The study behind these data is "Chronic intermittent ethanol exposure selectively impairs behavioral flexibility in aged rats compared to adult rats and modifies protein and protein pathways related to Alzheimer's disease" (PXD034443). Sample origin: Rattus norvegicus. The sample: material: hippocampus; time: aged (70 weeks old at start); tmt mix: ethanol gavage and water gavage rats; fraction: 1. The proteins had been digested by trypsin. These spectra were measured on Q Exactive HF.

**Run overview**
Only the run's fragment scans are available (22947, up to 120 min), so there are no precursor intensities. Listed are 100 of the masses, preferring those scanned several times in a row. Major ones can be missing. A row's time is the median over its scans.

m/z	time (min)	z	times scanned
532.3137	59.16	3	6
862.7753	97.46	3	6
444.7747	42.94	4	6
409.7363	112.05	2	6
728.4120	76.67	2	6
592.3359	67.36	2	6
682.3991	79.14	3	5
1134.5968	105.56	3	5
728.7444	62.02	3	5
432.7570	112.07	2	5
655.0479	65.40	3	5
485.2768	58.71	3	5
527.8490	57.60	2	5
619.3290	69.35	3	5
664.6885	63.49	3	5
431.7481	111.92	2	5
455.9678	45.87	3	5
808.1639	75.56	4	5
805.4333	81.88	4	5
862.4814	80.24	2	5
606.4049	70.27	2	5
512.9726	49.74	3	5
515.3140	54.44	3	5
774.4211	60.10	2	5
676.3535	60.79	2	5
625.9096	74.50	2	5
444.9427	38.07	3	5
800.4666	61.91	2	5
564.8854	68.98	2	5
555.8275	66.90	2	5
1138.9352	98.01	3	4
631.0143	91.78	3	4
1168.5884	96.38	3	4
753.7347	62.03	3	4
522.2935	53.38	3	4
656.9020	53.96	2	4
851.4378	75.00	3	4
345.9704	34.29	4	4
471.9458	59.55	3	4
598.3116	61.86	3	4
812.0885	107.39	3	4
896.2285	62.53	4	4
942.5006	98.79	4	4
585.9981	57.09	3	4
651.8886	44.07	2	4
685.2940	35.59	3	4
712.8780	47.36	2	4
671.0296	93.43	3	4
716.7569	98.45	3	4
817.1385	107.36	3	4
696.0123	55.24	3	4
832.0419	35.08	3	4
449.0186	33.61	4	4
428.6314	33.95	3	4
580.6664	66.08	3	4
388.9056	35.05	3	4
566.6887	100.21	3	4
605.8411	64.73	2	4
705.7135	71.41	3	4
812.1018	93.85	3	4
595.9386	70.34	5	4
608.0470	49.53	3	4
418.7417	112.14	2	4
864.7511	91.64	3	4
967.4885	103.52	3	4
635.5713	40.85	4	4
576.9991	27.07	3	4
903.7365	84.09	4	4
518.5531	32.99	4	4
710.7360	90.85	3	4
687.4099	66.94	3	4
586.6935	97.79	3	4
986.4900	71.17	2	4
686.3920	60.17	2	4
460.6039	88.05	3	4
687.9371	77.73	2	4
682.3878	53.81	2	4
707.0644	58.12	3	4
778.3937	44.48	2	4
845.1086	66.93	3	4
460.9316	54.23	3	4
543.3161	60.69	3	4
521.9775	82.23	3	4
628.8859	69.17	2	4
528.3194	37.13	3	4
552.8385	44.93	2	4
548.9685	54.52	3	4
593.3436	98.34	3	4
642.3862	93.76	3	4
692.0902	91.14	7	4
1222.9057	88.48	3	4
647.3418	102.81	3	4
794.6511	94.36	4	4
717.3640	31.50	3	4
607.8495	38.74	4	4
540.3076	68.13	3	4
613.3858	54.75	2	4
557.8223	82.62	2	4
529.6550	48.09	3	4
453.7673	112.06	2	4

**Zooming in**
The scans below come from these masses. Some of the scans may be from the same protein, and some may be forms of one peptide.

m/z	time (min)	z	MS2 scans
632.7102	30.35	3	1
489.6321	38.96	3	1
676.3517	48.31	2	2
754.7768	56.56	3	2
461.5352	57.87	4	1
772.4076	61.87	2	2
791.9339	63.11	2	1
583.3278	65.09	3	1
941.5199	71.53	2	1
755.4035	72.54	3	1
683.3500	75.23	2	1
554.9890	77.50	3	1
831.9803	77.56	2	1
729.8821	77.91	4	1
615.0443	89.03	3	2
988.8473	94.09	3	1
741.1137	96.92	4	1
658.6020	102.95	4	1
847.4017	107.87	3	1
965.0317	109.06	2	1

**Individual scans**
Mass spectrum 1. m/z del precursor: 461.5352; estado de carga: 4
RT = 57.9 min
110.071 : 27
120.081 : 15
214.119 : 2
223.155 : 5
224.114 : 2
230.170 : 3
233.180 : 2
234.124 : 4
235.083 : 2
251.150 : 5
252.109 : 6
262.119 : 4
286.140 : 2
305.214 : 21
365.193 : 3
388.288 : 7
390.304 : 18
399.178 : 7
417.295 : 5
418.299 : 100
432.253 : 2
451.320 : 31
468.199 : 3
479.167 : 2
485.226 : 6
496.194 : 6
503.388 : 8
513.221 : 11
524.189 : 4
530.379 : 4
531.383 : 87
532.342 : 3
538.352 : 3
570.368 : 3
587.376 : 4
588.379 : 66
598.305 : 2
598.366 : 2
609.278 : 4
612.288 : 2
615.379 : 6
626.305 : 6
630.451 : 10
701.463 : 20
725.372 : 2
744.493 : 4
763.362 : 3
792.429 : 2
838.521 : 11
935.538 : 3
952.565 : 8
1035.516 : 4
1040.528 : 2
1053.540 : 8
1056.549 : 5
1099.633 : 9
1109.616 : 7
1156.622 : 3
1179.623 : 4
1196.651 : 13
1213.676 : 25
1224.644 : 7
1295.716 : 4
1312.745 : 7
Ions assigned: 451.320 -> y1 +K[+304.2071]; 588.379 -> y2 +H; 701.463 -> y3 +I; 838.521 -> y4 +H; 952.565 -> y5 +N; 1099.633 -> y6 +F; 1213.676 -> y7 +N; 1312.745 -> y8 +V; 418.299 -> b1 +[+304.2071]-L; 531.383 -> b2 +L; 630.451 -> b3 +V; 744.493 -> b4 +N; 570.368 -> y2-H2O; 935.538 -> y5-NH3; 1196.651 -> y7-NH3; 1295.716 -> y8-NH3; 390.304 -> a1; 503.388 -> a2; 214.119 -> internal-VN; 223.155 -> internal-HI-CO; 224.114 -> internal-NH-CO; 234.124 -> internal-NF-CO; 251.150 -> internal-HI; 252.109 -> internal-NH; 262.119 -> internal-NF; 365.193 -> internal-NHI; 399.178 -> internal-FNH; 513.221 -> internal-NFNH; 110.071 -> H immonium; 120.081 -> F immonium; 305.214 -> whole tag
First choice: [+304.2071]-LLVNFNHIHK[+304.2071]
ID confidence: 99%

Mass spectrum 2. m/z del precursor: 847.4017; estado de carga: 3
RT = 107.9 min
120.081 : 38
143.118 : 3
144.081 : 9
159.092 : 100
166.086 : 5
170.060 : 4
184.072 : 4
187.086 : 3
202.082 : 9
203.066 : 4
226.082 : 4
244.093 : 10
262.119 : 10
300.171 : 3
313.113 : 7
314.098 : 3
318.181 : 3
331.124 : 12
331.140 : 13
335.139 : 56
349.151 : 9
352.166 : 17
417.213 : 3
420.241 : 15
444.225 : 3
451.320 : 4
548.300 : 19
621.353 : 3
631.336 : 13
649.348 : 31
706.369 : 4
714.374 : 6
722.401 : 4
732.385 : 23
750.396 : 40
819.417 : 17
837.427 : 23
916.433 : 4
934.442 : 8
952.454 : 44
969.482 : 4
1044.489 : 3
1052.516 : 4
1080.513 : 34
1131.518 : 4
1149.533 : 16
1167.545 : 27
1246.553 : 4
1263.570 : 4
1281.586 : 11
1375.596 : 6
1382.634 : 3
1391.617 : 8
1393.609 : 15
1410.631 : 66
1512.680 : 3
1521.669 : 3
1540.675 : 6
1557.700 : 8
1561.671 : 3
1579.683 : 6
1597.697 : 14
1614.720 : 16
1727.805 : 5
Ions assigned: 166.086 -> y1 +F; 352.166 -> y2 +W; 420.241 -> b1 +[+304.2071]-D; 548.300 -> b2 +Q; 649.348 -> b3 +T; 750.396 -> b4 +T; 837.427 -> b5 +S; 952.454 -> b6 +D; 1080.513 -> b7 +Q; 1167.545 -> b8 +S; 1281.586 -> b9 +N; 1410.631 -> b10 +E; 1557.700 -> b11 +F; 1614.720 -> b12 +G; 1727.805 -> b13 +I; 631.336 -> b3-H2O; 732.385 -> b4-H2O; 819.417 -> b5-H2O; 934.442 -> b6-H2O; 1149.533 -> b8-H2O; 1263.570 -> b9-H2O; 1393.609 -> b10-NH3; 1540.675 -> b11-NH3; 1597.697 -> b12-NH3; 621.353 -> a3; 722.401 -> a4; 1052.516 -> a7; 1382.634 -> a10; 184.072 -> internal-SN-H2O; 202.082 -> internal-SN; 203.066 -> internal-SD; 244.093 -> internal-DQ; 262.119 -> internal-FN; 300.171 -> internal-LW; 313.113 -> internal-SDQ-H2O; 318.181 -> internal-FGI; 331.124 -> internal-SDQ; 331.140 -> internal-FNS-H2O; 349.151 -> internal-FNS; 120.081 -> F immonium; 159.092 -> W immonium
First choice: [+304.2071]-DQTTSDQSNEFGIFNSLWF
ID confidence: 99%

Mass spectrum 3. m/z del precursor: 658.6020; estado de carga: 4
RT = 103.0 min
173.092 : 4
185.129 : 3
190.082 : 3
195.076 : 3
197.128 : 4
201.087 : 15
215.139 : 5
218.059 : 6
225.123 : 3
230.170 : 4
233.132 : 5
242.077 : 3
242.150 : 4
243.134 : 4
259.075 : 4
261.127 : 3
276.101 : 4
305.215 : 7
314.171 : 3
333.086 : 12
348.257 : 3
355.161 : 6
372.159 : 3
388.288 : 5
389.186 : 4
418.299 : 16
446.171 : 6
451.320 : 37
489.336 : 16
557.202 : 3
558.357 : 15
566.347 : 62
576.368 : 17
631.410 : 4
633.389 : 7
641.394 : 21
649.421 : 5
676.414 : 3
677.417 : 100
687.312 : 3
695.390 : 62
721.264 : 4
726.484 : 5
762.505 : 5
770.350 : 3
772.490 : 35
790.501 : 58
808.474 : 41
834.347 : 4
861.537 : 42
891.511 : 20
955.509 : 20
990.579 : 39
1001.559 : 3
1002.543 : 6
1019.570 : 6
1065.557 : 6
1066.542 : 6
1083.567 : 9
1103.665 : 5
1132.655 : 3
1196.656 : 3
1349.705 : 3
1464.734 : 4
Ions assigned: 451.320 -> y1 +K[+304.2071]; 566.347 -> y2 +D; 695.390 -> y3 +E; 808.474 -> y4 +L; 955.509 -> y5 +M[+15.9949]; 1083.567 -> y6 +Q; 1196.656 -> y7 +L; 418.299 -> b1 +[+304.2071]-L; 489.336 -> b2 +A; 576.368 -> b3 +S; 677.417 -> b4 +T; 790.501 -> b5 +L; 861.537 -> b6 +A; 990.579 -> b7 +E; 1103.665 -> b8 +L; 891.511 -> y5-CH4SO; 1019.570 -> y6-CH4SO; 1065.557 -> y6-H2O; 1066.542 -> y6-NH3; 1132.655 -> y7-CH4SO; 1349.705 -> y9-CH4SO; 1464.734 -> y10-CH4SO; 558.357 -> b3-H2O; 772.490 -> b5-H2O; 649.421 -> a4; 762.505 -> a5; 173.092 -> internal-AE-CO; 185.129 -> internal-LA; 197.128 -> internal-TL-H2O; 201.087 -> internal-AE; 215.139 -> internal-TL; 218.059 -> internal-GC[+57.0215]; 225.123 -> internal-EL-H2O; 233.132 -> internal-M[+15.9949]L-CO; 242.150 -> internal-LQ; 243.134 -> internal-EL; 261.127 -> internal-M[+15.9949]L; 276.101 -> internal-QM[+15.9949]; 314.171 -> internal-LAE; 333.086 -> internal-DGC[+57.0215]; 389.186 -> internal-LQM[+15.9949]; 446.171 -> internal-LDGC[+57.0215]; 305.215 -> whole tag
First choice: [+304.2071]-LASTLAELDGC[+57.0215]LQM[+15.9949]LEDK[+304.2071]
ID confidence: 99%

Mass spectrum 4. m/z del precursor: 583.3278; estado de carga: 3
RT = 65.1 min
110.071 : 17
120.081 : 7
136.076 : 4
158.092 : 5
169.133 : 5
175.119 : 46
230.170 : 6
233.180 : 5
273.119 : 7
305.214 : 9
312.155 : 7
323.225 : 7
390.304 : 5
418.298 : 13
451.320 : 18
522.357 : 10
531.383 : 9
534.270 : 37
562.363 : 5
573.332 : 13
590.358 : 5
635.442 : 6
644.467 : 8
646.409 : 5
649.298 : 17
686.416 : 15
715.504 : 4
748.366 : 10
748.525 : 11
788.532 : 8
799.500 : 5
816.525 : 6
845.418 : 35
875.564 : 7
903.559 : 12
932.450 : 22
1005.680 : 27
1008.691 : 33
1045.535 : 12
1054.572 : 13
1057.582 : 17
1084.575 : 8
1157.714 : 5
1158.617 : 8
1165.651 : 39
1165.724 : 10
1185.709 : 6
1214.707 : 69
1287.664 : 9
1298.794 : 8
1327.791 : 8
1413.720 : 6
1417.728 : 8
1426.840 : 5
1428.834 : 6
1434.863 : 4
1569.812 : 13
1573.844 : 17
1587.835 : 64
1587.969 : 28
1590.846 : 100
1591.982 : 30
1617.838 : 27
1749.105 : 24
Ions assigned: 175.119 -> y1 +R; 534.270 -> y4 +IMD; 649.298 -> y5 +D; 748.366 -> y6 +V; 845.418 -> y7 +P; 932.450 -> y8 +S; 1045.535 -> y9 +L; 1158.617 -> y10 +I; 1287.664 -> y11 +E; 590.358 -> b2 +[+304.2071]-RE; 816.525 -> b4 +IL; 903.559 -> b5 +S; 1214.707 -> b8 +PVD; 1327.791 -> b9 +I; 1573.844 -> b11 +MD; 158.092 -> y1-NH3; 273.119 -> y2-NH3; 573.332 -> b2-NH3; 686.416 -> b3-NH3; 799.500 -> b4-NH3; 562.363 -> a2; 788.532 -> a4; 875.564 -> a5; 312.155 -> internal-PVD; 305.214 -> whole tag
First choice: [+304.2071]-REILSPVDIMDR
ID confidence: 99%

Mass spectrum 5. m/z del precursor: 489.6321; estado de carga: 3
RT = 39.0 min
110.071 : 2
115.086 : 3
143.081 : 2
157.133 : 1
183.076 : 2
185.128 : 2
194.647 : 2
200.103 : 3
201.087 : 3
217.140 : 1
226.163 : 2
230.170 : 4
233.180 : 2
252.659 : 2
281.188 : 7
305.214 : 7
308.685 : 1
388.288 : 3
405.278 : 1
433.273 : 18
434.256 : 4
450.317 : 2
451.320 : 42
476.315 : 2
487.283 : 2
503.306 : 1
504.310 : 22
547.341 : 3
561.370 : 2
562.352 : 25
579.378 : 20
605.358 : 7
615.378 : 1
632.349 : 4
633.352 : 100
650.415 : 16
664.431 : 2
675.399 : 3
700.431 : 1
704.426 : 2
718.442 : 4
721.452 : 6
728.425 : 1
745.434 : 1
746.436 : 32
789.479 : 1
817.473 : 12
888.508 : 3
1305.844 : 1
Ions assigned: 451.320 -> y1 +K[+304.2071]; 226.163 -> y1²⁺; 579.378 -> y2 +Q; 650.415 -> y3 +A; 721.452 -> y4 +A; 433.273 -> b1 +[+304.2071]-Q; 504.310 -> b2 +A; 633.352 -> b3 +E; 746.436 -> b4 +L; 817.473 -> b5 +A; 888.508 -> b6 +A; 561.370 -> y2-H2O; 562.352 -> y2-NH3; 704.426 -> y4-NH3; 487.283 -> b2-NH3; 728.425 -> b4-H2O; 405.278 -> a1; 476.315 -> a2; 605.358 -> a3; 718.442 -> a4; 789.479 -> a5; 115.086 -> internal-AA-CO; 143.081 -> internal-AA; 157.133 -> internal-LA-CO; 183.076 -> internal-AE-H2O; 185.128 -> internal-LA; 200.103 -> internal-AQ; 201.087 -> internal-AE; 305.214 -> whole tag
First choice: [+304.2071]-QAELAAQK[+304.2071]
ID confidence: 99%

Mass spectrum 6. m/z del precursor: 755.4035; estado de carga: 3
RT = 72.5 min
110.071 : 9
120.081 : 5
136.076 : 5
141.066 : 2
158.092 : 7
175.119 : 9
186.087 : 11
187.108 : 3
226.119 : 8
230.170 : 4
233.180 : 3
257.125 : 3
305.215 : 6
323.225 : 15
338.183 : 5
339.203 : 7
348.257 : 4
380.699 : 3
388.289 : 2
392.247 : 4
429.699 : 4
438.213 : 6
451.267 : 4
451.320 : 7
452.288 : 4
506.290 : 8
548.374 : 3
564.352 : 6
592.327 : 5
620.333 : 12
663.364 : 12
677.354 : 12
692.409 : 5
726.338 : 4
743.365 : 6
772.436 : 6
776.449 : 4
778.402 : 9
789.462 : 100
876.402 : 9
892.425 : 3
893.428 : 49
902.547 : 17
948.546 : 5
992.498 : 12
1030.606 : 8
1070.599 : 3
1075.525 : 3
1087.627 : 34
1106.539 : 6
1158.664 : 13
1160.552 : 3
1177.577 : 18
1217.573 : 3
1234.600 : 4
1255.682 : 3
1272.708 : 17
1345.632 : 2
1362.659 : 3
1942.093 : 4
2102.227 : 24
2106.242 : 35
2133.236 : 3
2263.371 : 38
Ions assigned: 175.119 -> y1 +R; 338.183 -> y2 +Y; 451.267 -> y3 +L; 564.352 -> y4 +L; 692.409 -> y5 +Q; 789.462 -> y6 +P; 902.547 -> y7 +I; 1030.606 -> y8 +Q; 1087.627 -> y9 +G; 1158.664 -> y10 +A; 1272.708 -> y11 +N; 392.247 -> b1 +[+304.2071]-S; 506.290 -> b2 +N; 620.333 -> b3 +N; 677.354 -> b4 +G; 778.402 -> b5 +T; 893.428 -> b6 +D; 992.498 -> b7 +V; 1106.539 -> b8 +N; 1177.577 -> b9 +A; 1234.600 -> b10 +G; 1362.659 -> b11 +Q; 158.092 -> y1-NH3; 772.436 -> y6-NH3; 1070.599 -> y9-NH3; 1255.682 -> y11-NH3; 876.402 -> b6-NH3; 1160.552 -> b9-NH3; 1217.573 -> b10-NH3; 1345.632 -> b11-NH3; 186.087 -> internal-NA; 226.119 -> internal-PQ; 257.125 -> internal-AGQ; 339.203 -> internal-QIP; 452.288 -> internal-IPQL; 136.076 -> Y immonium; 305.215 -> whole tag
First choice: [+304.2071]-SNNGTDVNAGQIPQLLYR
ID confidence: 99%

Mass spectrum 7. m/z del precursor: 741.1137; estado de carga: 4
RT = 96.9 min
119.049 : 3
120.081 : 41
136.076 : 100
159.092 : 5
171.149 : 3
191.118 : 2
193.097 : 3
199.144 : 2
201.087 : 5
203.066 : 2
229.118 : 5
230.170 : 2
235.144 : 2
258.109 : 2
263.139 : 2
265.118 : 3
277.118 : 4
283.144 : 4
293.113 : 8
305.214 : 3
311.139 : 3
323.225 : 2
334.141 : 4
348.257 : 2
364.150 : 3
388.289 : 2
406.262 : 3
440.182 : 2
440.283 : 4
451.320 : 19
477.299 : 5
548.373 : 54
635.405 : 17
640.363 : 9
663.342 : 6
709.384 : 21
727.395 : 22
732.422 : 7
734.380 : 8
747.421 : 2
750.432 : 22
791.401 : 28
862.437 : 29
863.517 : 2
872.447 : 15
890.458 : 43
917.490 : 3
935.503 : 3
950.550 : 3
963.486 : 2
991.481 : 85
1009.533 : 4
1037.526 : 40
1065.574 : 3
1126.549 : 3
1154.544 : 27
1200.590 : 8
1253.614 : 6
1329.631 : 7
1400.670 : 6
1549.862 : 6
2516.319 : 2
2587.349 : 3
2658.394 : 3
Ions assigned: 451.320 -> y1 +K[+304.2071]; 548.373 -> y2 +P; 635.405 -> y3 +S; 750.432 -> y4 +D; 863.517 -> y5 +I; 950.550 -> y6 +S; 1065.574 -> y7 +D; 406.262 -> b1 +[+304.2071]-T; 477.299 -> b2 +A; 640.363 -> b3 +Y; 727.395 -> b4 +S; 890.458 -> b5 +Y; 1037.526 -> b6 +F; 1200.590 -> b7 +Y; 1329.631 -> b8 +E; 1400.670 -> b9 +A; 732.422 -> y4-H2O; 709.384 -> b4-H2O; 872.447 -> b5-H2O; 1009.533 -> a6; 201.087 -> internal-EA; 203.066 -> internal-DS; 229.118 -> internal-ID; 265.118 -> internal-YE-CO; 277.118 -> internal-FE; 283.144 -> internal-YF-CO; 293.113 -> internal-YE; 311.139 -> internal-YF; 334.141 -> internal-FEG; 364.150 -> internal-YEA; 440.182 -> internal-FYE; 120.081 -> F immonium; 136.076 -> Y immonium; 305.214 -> whole tag
First choice: [+304.2071]-TAYSYFYEAFEGYDSIDSPK[+304.2071]
ID confidence: 99%

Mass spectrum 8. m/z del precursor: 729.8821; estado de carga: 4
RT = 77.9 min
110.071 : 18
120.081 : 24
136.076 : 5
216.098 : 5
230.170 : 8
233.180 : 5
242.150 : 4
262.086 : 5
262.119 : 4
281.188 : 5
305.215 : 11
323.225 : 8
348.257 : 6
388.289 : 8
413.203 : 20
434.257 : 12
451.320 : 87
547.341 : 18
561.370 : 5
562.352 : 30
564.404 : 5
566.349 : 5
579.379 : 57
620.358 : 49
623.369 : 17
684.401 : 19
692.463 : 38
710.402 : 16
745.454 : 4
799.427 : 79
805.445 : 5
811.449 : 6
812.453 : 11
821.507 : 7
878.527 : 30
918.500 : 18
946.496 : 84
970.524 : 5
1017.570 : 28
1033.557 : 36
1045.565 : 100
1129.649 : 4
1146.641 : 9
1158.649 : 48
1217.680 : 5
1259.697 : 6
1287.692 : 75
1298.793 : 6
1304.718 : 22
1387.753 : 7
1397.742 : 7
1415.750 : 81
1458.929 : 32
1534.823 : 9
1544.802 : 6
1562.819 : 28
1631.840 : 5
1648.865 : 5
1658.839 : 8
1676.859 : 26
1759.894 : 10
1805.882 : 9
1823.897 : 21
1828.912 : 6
Ions assigned: 451.320 -> y1 +K[+304.2071]; 579.379 -> y2 +Q; 692.463 -> y3 +L; 821.507 -> y4 +E; 878.527 -> y5 +G; 434.257 -> b1 +[+304.2071]-E; 547.341 -> b2 +I; 684.401 -> b3 +H; 799.427 -> b4 +D; 946.496 -> b5 +F; 1045.565 -> b6 +V; 1158.649 -> b7 +L; 1287.692 -> b8 +E; 1415.750 -> b9 +Q; 1562.819 -> b10 +F; 1676.859 -> b11 +N; 1823.897 -> b12 +M[+15.9949]; 561.370 -> y2-H2O; 562.352 -> y2-NH3; 1397.742 -> b9-H2O; 1544.802 -> b10-H2O; 1658.839 -> b11-H2O; 1759.894 -> b12-CH4SO; 1805.882 -> b12-H2O; 918.500 -> a5; 1017.570 -> a6; 1259.697 -> a8; 1387.753 -> a9; 1534.823 -> a10; 1648.865 -> a11; 216.098 -> internal-SQ; 242.150 -> internal-LQ; 262.086 -> internal-NM[+15.9949]; 262.119 -> internal-FN; 110.071 -> H immonium; 120.081 -> F immonium; 305.215 -> whole tag
First choice: [+304.2071]-EIHDFVLEQFNM[+15.9949]SQGELQK[+304.2071]
ID confidence: 99%

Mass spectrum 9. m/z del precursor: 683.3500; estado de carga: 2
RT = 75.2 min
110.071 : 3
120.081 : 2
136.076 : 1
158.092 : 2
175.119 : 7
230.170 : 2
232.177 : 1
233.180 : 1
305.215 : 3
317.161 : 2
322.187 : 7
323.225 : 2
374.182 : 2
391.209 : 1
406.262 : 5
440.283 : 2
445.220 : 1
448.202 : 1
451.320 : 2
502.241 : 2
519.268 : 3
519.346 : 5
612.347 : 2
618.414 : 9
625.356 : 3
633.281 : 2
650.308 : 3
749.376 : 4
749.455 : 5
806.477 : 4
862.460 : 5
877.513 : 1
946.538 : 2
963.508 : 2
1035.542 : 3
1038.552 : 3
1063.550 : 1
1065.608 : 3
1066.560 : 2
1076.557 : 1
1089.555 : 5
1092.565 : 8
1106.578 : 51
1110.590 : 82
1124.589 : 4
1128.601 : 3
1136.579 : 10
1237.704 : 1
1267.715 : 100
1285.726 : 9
Ions assigned: no ion series assigned
First choice: no confident match

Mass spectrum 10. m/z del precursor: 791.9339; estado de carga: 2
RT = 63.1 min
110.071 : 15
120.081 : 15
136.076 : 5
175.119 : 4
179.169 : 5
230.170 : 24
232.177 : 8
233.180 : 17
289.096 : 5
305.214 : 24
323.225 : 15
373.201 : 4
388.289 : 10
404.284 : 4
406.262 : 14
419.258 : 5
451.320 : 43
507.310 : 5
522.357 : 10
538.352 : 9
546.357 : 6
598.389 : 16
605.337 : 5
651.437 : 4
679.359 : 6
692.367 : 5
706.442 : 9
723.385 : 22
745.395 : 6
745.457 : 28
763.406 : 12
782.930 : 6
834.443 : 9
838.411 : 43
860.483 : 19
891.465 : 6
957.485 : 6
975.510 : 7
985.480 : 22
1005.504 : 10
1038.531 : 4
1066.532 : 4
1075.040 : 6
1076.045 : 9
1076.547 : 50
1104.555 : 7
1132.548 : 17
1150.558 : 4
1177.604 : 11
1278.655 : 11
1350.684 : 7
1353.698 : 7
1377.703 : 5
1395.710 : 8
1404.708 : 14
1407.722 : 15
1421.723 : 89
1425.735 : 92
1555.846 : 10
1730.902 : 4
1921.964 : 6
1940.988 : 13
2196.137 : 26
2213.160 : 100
Ions assigned: 451.320 -> y1 +K[+304.2071]; 598.389 -> y2 +F; 745.457 -> y3 +F; 860.483 -> y4 +D; 975.510 -> y5 +D; 1177.604 -> y7 +TT; 406.262 -> b1 +[+304.2071]-T; 507.310 -> b2 +T; 723.385 -> b4 +TD; 838.411 -> b5 +D; 985.480 -> b6 +F; 1132.548 -> b7 +F; 957.485 -> a6; 1104.555 -> a7; 782.930 -> p-H2O²⁺; 120.081 -> F immonium; 305.214 -> whole tag
First choice: [+304.2071]-TTTDDFFK[+304.2071]
ID confidence: 99%

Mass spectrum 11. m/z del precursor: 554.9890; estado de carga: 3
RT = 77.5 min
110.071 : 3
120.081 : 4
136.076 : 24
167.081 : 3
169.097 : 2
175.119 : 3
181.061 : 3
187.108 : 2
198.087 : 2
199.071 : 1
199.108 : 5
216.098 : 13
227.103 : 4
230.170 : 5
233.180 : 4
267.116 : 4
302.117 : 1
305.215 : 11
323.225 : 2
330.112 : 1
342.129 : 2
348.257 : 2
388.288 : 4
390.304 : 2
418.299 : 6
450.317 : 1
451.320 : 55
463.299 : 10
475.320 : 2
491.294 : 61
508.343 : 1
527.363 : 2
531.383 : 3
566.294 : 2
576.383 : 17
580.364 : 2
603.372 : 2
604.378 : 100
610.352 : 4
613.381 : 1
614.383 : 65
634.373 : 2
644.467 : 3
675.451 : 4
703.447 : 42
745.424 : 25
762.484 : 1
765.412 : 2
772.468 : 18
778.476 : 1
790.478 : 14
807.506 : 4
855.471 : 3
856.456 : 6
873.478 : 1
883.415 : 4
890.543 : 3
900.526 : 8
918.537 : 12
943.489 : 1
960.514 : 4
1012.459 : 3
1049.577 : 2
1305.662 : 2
Ions assigned: 451.320 -> y1 +K[+304.2071]; 614.383 -> y2 +Y; 745.424 -> y3 +M; 873.478 -> y4 +Q; 960.514 -> y5 +S; 491.294 -> b1 +[+304.2071]-W; 604.378 -> b2 +I; 703.447 -> b3 +V; 790.478 -> b4 +S; 918.537 -> b5 +Q; 1049.577 -> b6 +M; 855.471 -> y4-H2O; 856.456 -> y4-NH3; 943.489 -> y5-NH3; 772.468 -> b4-H2O; 900.526 -> b5-H2O; 463.299 -> a1; 576.383 -> a2; 675.451 -> a3; 762.484 -> a4; 890.543 -> a5; 169.097 -> internal-VS-H2O; 187.108 -> internal-VS; 198.087 -> internal-SQ-H2O; 216.098 -> internal-SQ; 136.076 -> Y immonium; 305.215 -> whole tag
First choice: [+304.2071]-WIVSQMYK[+304.2071]
ID confidence: 99%

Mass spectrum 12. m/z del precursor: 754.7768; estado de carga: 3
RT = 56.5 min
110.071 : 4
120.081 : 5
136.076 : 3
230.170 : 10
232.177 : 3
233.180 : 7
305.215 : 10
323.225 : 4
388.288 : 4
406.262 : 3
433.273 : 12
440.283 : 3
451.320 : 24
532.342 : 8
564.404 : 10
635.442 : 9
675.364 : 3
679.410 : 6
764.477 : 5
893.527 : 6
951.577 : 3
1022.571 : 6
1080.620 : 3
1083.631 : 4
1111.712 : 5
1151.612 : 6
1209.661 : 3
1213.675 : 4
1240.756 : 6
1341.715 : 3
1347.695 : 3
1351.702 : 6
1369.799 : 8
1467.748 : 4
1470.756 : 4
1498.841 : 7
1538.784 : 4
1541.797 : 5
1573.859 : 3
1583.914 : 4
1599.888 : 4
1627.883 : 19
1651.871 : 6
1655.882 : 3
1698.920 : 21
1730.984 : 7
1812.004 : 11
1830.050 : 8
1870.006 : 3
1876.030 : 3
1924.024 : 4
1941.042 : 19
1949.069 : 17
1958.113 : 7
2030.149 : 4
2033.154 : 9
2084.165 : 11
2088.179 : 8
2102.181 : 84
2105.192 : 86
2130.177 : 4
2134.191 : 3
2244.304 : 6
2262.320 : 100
Ions assigned: 451.320 -> y1 +K[+304.2071]; 564.404 -> y2 +I; 635.442 -> y3 +A; 764.477 -> y4 +E; 893.527 -> y5 +E; 1022.571 -> y6 +E; 1151.612 -> y7 +E; 1583.914 -> y8 +K[+304.2071]; 1730.984 -> y9 +F; 1830.050 -> y10 +V; 433.273 -> b1 +[+304.2071]-Q; 532.342 -> b2 +V; 679.410 -> b3 +F; 1111.712 -> b4 +K[+304.2071]; 1240.756 -> b5 +E; 1369.799 -> b6 +E; 1498.841 -> b7 +E; 1627.883 -> b8 +E; 1698.920 -> b9 +A; 1812.004 -> b10 +I; 1599.888 -> a8; 2262.320 -> p; 120.081 -> F immonium; 305.215 -> whole tag
First choice: [+304.2071]-QVFK[+304.2071]EEEEAIK[+304.2071]
ID confidence: 99%

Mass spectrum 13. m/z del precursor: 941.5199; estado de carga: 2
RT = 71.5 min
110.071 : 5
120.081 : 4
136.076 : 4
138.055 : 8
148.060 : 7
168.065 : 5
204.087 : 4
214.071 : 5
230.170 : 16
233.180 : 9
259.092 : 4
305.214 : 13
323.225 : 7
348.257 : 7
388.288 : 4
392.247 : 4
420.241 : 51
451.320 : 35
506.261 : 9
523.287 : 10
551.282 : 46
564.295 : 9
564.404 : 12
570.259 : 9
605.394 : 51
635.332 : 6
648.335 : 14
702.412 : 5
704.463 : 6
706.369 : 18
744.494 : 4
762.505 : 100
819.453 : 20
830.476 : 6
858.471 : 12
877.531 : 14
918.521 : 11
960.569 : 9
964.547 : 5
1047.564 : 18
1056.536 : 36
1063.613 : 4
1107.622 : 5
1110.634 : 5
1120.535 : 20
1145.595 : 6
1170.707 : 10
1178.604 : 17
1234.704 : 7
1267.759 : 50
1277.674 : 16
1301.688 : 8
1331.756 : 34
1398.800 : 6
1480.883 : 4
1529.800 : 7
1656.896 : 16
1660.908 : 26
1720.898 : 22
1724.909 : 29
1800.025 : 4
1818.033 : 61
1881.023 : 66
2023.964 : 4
Ions assigned: 451.320 -> y1 +K[+304.2071]; 564.404 -> y2 +L; 762.505 -> y4 +PT; 877.531 -> y5 +D; 1234.704 -> y8 +PLM[+15.9949]; 1331.756 -> y9 +P; 420.241 -> b1 +[+304.2071]-D; 551.282 -> b2 +M; 648.335 -> b3 +P; 858.471 -> b5 +PL; 1120.535 -> b7 +M[+15.9949]D; 744.494 -> y4-H2O; 960.569 -> y6-CH4SO; 1170.707 -> y8-CH4SO; 1267.759 -> y9-CH4SO; 1398.800 -> y10-CH4SO; 1056.536 -> b7-CH4SO; 392.247 -> a1; 523.287 -> a2; 830.476 -> a5; 570.259 -> internal-PPLM[+15.9949]D; 305.214 -> whole tag
First choice: [+304.2071]-DMPPLM[+15.9949]DPTLK[+304.2071]
ID confidence: 99%

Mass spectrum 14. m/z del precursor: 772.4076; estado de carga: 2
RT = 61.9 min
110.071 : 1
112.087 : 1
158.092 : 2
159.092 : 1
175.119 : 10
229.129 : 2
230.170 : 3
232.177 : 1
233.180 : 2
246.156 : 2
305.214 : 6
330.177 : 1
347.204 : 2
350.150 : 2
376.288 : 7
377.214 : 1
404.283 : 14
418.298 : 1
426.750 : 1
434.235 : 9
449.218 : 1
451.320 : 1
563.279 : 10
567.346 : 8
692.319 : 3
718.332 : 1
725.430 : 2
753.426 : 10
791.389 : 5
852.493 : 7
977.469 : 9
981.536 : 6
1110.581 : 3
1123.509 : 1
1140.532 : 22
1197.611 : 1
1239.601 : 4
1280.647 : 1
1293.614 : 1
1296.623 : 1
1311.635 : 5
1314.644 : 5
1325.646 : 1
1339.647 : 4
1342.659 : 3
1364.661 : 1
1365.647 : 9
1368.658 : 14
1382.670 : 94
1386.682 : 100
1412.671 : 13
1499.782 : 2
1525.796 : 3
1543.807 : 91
Ions assigned: 175.119 -> y1 +R; 246.156 -> y2 +A; 347.204 -> y3 +T; 434.235 -> y4 +S; 563.279 -> y5 +E; 692.319 -> y6 +E; 791.389 -> y7 +V; 977.469 -> y8 +W; 1140.532 -> y9 +Y; 404.283 -> b1 +[+304.2071]-V; 567.346 -> b2 +Y; 753.426 -> b3 +W; 852.493 -> b4 +V; 981.536 -> b5 +E; 1110.581 -> b6 +E; 1197.611 -> b7 +S; 158.092 -> y1-NH3; 229.129 -> y2-NH3; 330.177 -> y3-NH3; 1123.509 -> y9-NH3; 1280.647 -> b8-H2O; 376.288 -> a1; 725.430 -> a3; 1543.807 -> p; 449.218 -> internal-YWV; 112.087 -> R-NH3 immonium; 159.092 -> W immonium; 305.214 -> whole tag
First choice: [+304.2071]-VYWVEESTAR
ID confidence: 99%

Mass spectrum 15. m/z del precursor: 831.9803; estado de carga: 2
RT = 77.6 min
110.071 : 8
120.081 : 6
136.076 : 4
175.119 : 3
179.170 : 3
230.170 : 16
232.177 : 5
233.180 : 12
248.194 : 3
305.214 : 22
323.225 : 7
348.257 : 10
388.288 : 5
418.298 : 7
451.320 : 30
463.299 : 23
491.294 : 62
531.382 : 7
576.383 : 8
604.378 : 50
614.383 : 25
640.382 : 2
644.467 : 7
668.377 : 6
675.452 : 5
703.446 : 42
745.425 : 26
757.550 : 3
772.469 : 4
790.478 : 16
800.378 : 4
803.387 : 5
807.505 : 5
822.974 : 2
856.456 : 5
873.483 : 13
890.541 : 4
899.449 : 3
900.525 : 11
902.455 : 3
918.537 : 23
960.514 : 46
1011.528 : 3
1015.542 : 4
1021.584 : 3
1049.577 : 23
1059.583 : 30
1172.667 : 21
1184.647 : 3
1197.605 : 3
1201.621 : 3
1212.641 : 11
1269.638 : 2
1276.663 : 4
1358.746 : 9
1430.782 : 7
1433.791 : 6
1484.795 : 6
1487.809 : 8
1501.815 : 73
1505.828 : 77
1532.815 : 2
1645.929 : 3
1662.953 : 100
The same neutral mass as scan 11, in a different charge state and at about the same time. The peaks in common include that scan's b4, b5, b6, y1, y2, y3, y4 and y5.
Ions assigned: 451.320 -> y1 +K[+304.2071]; 614.383 -> y2 +Y; 745.425 -> y3 +M; 873.483 -> y4 +Q; 960.514 -> y5 +S; 1059.583 -> y6 +V; 1172.667 -> y7 +I; 491.294 -> b1 +[+304.2071]-W; 604.378 -> b2 +I; 703.446 -> b3 +V; 790.478 -> b4 +S; 918.537 -> b5 +Q; 1049.577 -> b6 +M; 1212.641 -> b7 +Y; 856.456 -> y4-NH3; 772.469 -> b4-H2O; 900.525 -> b5-H2O; 463.299 -> a1; 576.383 -> a2; 675.452 -> a3; 890.541 -> a5; 1021.584 -> a6; 1184.647 -> a7; 822.974 -> p-H2O²⁺; 1662.953 -> p; 136.076 -> Y immonium; 305.214 -> whole tag
First choice: [+304.2071]-WIVSQMYK[+304.2071]
ID confidence: 99%

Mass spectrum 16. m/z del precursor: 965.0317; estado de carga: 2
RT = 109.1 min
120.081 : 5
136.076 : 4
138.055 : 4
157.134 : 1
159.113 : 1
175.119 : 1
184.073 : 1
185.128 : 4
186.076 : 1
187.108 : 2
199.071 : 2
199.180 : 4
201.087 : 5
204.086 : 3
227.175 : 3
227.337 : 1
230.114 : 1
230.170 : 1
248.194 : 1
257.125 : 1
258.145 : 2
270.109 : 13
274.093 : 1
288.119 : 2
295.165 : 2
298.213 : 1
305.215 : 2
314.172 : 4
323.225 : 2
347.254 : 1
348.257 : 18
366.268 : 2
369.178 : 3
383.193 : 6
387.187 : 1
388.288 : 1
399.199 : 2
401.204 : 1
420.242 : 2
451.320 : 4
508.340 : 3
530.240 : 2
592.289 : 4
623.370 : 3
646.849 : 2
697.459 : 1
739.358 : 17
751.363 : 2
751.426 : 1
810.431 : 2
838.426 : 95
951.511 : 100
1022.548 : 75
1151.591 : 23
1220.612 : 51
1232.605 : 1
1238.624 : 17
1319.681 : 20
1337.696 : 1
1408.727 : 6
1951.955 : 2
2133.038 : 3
Ions assigned: 295.165 -> y2 +LY; 420.242 -> b1 +[+304.2071]-D; 592.289 -> b3 +GD; 739.358 -> b4 +F; 838.426 -> b5 +V; 951.511 -> b6 +L; 1022.548 -> b7 +A; 1151.591 -> b8 +E; 1238.624 -> b9 +S; 1337.696 -> b10 +V; 1408.727 -> b11 +A; 1220.612 -> b9-H2O; 1319.681 -> b10-H2O; 810.431 -> a5; 157.134 -> internal-LA-CO; 159.113 -> internal-SV-CO; 185.128 -> internal-LA; 187.108 -> internal-SV; 199.180 -> internal-IL-CO; 201.087 -> internal-AE; 227.175 -> internal-IL; 258.145 -> internal-SVA; 270.109 -> internal-AES-H2O; 288.119 -> internal-AES; 298.213 -> internal-AIL; 314.172 -> internal-LAE; 387.187 -> internal-AESV; 401.204 -> internal-LAES; 120.081 -> F immonium; 136.076 -> Y immonium; 305.215 -> whole tag
First choice: [+304.2071]-DGDFVLAESVAILLY
ID confidence: 99%

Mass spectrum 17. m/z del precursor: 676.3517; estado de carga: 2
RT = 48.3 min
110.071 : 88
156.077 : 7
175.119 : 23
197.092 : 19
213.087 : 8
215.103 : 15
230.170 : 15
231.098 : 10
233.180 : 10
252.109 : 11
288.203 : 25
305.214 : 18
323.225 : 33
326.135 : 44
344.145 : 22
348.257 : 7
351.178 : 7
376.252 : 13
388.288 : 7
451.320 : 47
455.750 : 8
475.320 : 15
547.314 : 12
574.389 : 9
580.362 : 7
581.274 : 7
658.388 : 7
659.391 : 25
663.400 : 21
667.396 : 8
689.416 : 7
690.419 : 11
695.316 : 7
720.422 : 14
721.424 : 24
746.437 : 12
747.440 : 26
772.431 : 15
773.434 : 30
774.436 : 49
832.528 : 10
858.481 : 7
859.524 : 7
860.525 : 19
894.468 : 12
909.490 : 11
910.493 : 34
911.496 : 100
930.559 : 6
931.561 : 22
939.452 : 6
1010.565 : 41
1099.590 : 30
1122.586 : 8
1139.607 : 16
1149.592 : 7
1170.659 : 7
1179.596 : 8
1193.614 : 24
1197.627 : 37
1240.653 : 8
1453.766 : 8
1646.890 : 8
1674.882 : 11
Ions assigned: no ion series assigned
First choice: unidentified

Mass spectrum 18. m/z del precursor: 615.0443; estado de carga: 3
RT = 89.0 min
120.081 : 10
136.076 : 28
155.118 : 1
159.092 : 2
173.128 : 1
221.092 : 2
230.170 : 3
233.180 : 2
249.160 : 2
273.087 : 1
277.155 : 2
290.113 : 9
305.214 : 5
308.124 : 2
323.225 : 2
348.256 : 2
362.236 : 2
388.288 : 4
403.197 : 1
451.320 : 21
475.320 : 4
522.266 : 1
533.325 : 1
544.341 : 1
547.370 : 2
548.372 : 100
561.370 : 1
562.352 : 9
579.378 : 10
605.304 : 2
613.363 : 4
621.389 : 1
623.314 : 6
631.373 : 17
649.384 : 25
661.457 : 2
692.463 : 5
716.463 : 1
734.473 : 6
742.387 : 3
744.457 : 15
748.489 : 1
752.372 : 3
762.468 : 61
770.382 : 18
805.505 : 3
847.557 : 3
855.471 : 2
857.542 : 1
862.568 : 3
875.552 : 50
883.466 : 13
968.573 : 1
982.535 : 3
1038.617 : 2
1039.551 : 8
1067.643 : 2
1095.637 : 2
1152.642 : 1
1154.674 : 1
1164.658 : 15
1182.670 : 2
Ions assigned: 451.320 -> y1 +K[+304.2071]; 548.372 -> y2 +P; 661.457 -> y3 +I; 748.489 -> y4 +S; 805.505 -> y5 +G; 968.573 -> y6 +Y; 362.236 -> b1 +[+304.2071]-G; 475.320 -> b2 +L; 562.352 -> b3 +S; 649.384 -> b4 +S; 762.468 -> b5 +L; 875.552 -> b6 +L; 1038.617 -> b7 +Y; 1095.637 -> b8 +G; 1182.670 -> b9 +S; 544.341 -> b3-H2O; 631.373 -> b4-H2O; 744.457 -> b5-H2O; 857.542 -> b6-H2O; 1164.658 -> b9-H2O; 621.389 -> a4; 734.473 -> a5; 847.557 -> a6; 1067.643 -> a8; 1154.674 -> a9; 221.092 -> internal-YG; 249.160 -> internal-LY-CO; 277.155 -> internal-LY; 290.113 -> internal-YGS-H2O; 308.124 -> internal-YGS; 136.076 -> Y immonium; 305.214 -> whole tag
First choice: [+304.2071]-GLSSLLYGSIPK[+304.2071]
ID confidence: 99%

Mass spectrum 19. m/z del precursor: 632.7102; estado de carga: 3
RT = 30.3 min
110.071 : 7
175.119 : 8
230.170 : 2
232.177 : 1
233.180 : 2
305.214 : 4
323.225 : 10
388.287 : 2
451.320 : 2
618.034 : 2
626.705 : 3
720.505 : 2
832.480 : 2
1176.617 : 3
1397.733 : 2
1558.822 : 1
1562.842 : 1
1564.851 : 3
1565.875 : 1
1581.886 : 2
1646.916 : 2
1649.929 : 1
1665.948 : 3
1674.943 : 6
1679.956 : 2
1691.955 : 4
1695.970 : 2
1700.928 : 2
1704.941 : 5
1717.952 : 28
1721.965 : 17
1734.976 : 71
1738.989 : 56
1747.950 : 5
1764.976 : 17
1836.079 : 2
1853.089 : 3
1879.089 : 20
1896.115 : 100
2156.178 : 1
Ions assigned: 175.119 -> y1 +R; 720.505 -> y3 +LK[+304.2071]; 832.480 -> b4; 1176.617 -> b7 +NTE; 626.705 -> p-H2O³⁺; 1896.115 -> p; 305.214 -> whole tag
First choice: [+304.2071]-LREENTELK[+304.2071]R
ID confidence: 90%

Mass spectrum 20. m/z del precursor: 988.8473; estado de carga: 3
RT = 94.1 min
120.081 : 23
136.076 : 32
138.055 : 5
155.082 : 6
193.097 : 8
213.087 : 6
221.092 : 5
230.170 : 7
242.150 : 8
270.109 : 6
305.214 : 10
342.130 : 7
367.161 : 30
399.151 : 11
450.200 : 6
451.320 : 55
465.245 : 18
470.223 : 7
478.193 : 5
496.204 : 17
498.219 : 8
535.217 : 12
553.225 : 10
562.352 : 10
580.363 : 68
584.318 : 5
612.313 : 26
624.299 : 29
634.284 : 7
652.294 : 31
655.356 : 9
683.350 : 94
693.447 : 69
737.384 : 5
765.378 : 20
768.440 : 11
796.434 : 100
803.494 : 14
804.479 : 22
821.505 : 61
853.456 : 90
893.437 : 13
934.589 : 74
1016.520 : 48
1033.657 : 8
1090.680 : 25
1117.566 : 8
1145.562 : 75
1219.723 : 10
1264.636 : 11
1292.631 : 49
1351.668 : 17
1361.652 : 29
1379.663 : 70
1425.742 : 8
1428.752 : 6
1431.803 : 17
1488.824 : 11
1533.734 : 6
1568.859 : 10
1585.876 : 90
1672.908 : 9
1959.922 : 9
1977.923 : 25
Ions assigned: 451.320 -> y1 +K[+304.2071]; 580.363 -> y2 +E; 693.447 -> y3 +L; 821.505 -> y4 +Q; 934.589 -> y5 +I; 1033.657 -> y6 +V; 1090.680 -> y7 +G; 1219.723 -> y8 +E; 1431.803 -> y10 +PD; 1488.824 -> y11 +G; 1585.876 -> y12 +P; 1672.908 -> y13 +S; 465.245 -> b1 +[+304.2071]-C[+57.0215]; 612.313 -> b2 +F; 683.350 -> b3 +A; 796.434 -> b4 +I; 853.456 -> b5 +G; 1016.520 -> b6 +Y; 1145.562 -> b7 +E; 1292.631 -> b8 +F; 1379.663 -> b9 +S; 1533.734 -> b11 +PG; 562.352 -> y2-H2O; 803.494 -> y4-H2O; 804.479 -> y4-NH3; 1568.859 -> y12-NH3; 1361.652 -> b9-H2O; 584.318 -> a2; 655.356 -> a3; 768.440 -> a4; 1117.566 -> a7; 1264.636 -> a8; 1351.668 -> a9; 155.082 -> internal-PG; 193.097 -> internal-GY-CO; 213.087 -> internal-PD; 221.092 -> internal-GY; 242.150 -> internal-IQ; 270.109 -> internal-GPD; 342.130 -> internal-PDE; 367.161 -> internal-PGPD; 399.151 -> internal-GPDE; 496.204 -> internal-PGPDE; 498.219 -> internal-PDEGV; 553.225 -> internal-PGPDEG; 120.081 -> F immonium; 136.076 -> Y immonium; 305.214 -> whole tag
First choice: [+304.2071]-C[+57.0215]FAIGYEFSPGPDEGVIQLEK[+304.2071]
ID confidence: 99%

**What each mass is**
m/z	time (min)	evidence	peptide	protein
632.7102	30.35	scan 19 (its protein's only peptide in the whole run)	[+304.2071]-LREENTELK[+304.2071]R	Tnip1 (rests on one peptide)
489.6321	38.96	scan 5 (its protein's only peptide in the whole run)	[+304.2071]-QAELAAQK[+304.2071]	Arglu1 (rests on one peptide)
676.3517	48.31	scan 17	no label	-
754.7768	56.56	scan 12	[+304.2071]-QVFK[+304.2071]EEEEAIK[+304.2071]	Mycbp2
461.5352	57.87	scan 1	[+304.2071]-LLVNFNHIHK[+304.2071]	Pi4ka
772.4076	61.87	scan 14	[+304.2071]-VYWVEESTAR	Pi4ka
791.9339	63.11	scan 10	[+304.2071]-TTTDDFFK[+304.2071]	Mycbp2
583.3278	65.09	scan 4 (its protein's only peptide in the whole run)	[+304.2071]-REILSPVDIMDR	Plpp3 (rests on one peptide)
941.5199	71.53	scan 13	[+304.2071]-DMPPLM[+15.9949]DPTLK[+304.2071]	Gstt3
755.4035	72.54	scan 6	[+304.2071]-SNNGTDVNAGQIPQLLYR	Mycbp2
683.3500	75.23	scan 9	no label	-
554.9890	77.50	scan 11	[+304.2071]-WIVSQMYK[+304.2071]	Gapvd1
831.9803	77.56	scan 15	[+304.2071]-WIVSQMYK[+304.2071]	Gapvd1
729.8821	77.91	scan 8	[+304.2071]-EIHDFVLEQFNM[+15.9949]SQGELQK[+304.2071]	Pi4ka
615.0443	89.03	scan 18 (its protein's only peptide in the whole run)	[+304.2071]-GLSSLLYGSIPK[+304.2071]	Slc25a1 (rests on one peptide)
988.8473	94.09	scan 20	[+304.2071]-C[+57.0215]FAIGYEFSPGPDEGVIQLEK[+304.2071]	Mycbp2
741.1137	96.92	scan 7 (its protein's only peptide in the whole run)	[+304.2071]-TAYSYFYEAFEGYDSIDSPK[+304.2071]	Psmd11 (rests on one peptide)
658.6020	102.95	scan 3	[+304.2071]-LASTLAELDGC[+57.0215]LQM[+15.9949]LEDK[+304.2071]	Gstt3
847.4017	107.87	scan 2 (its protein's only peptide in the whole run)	[+304.2071]-DQTTSDQSNEFGIFNSLWF	Gria1 (rests on one peptide)
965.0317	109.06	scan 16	[+304.2071]-DGDFVLAESVAILLY	Gstt3

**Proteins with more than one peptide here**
- Scans 1, 8 and 14: 3 peptides of Phosphatidylinositol 4-kinase alpha (Pi4ka, O08662). These scans cover residues 104-113, 392-410 and 965-974 of its 2096 residues.
- Scans 3, 13 and 16: 3 peptides of glutathione transferase (Gstt3, A0A8I6GKZ0). These scans cover residues 116-130, 190-207 and 276-286 of its 298 residues.
- Scans 6, 10, 12 and 20: 4 peptides of RCR-type E3 ubiquitin transferase (Mycbp2, A0A8I6A2N3). These scans cover residues 1484-1501, 2253-2273, 2696-2703 and 4488-4498 of its 4865 residues.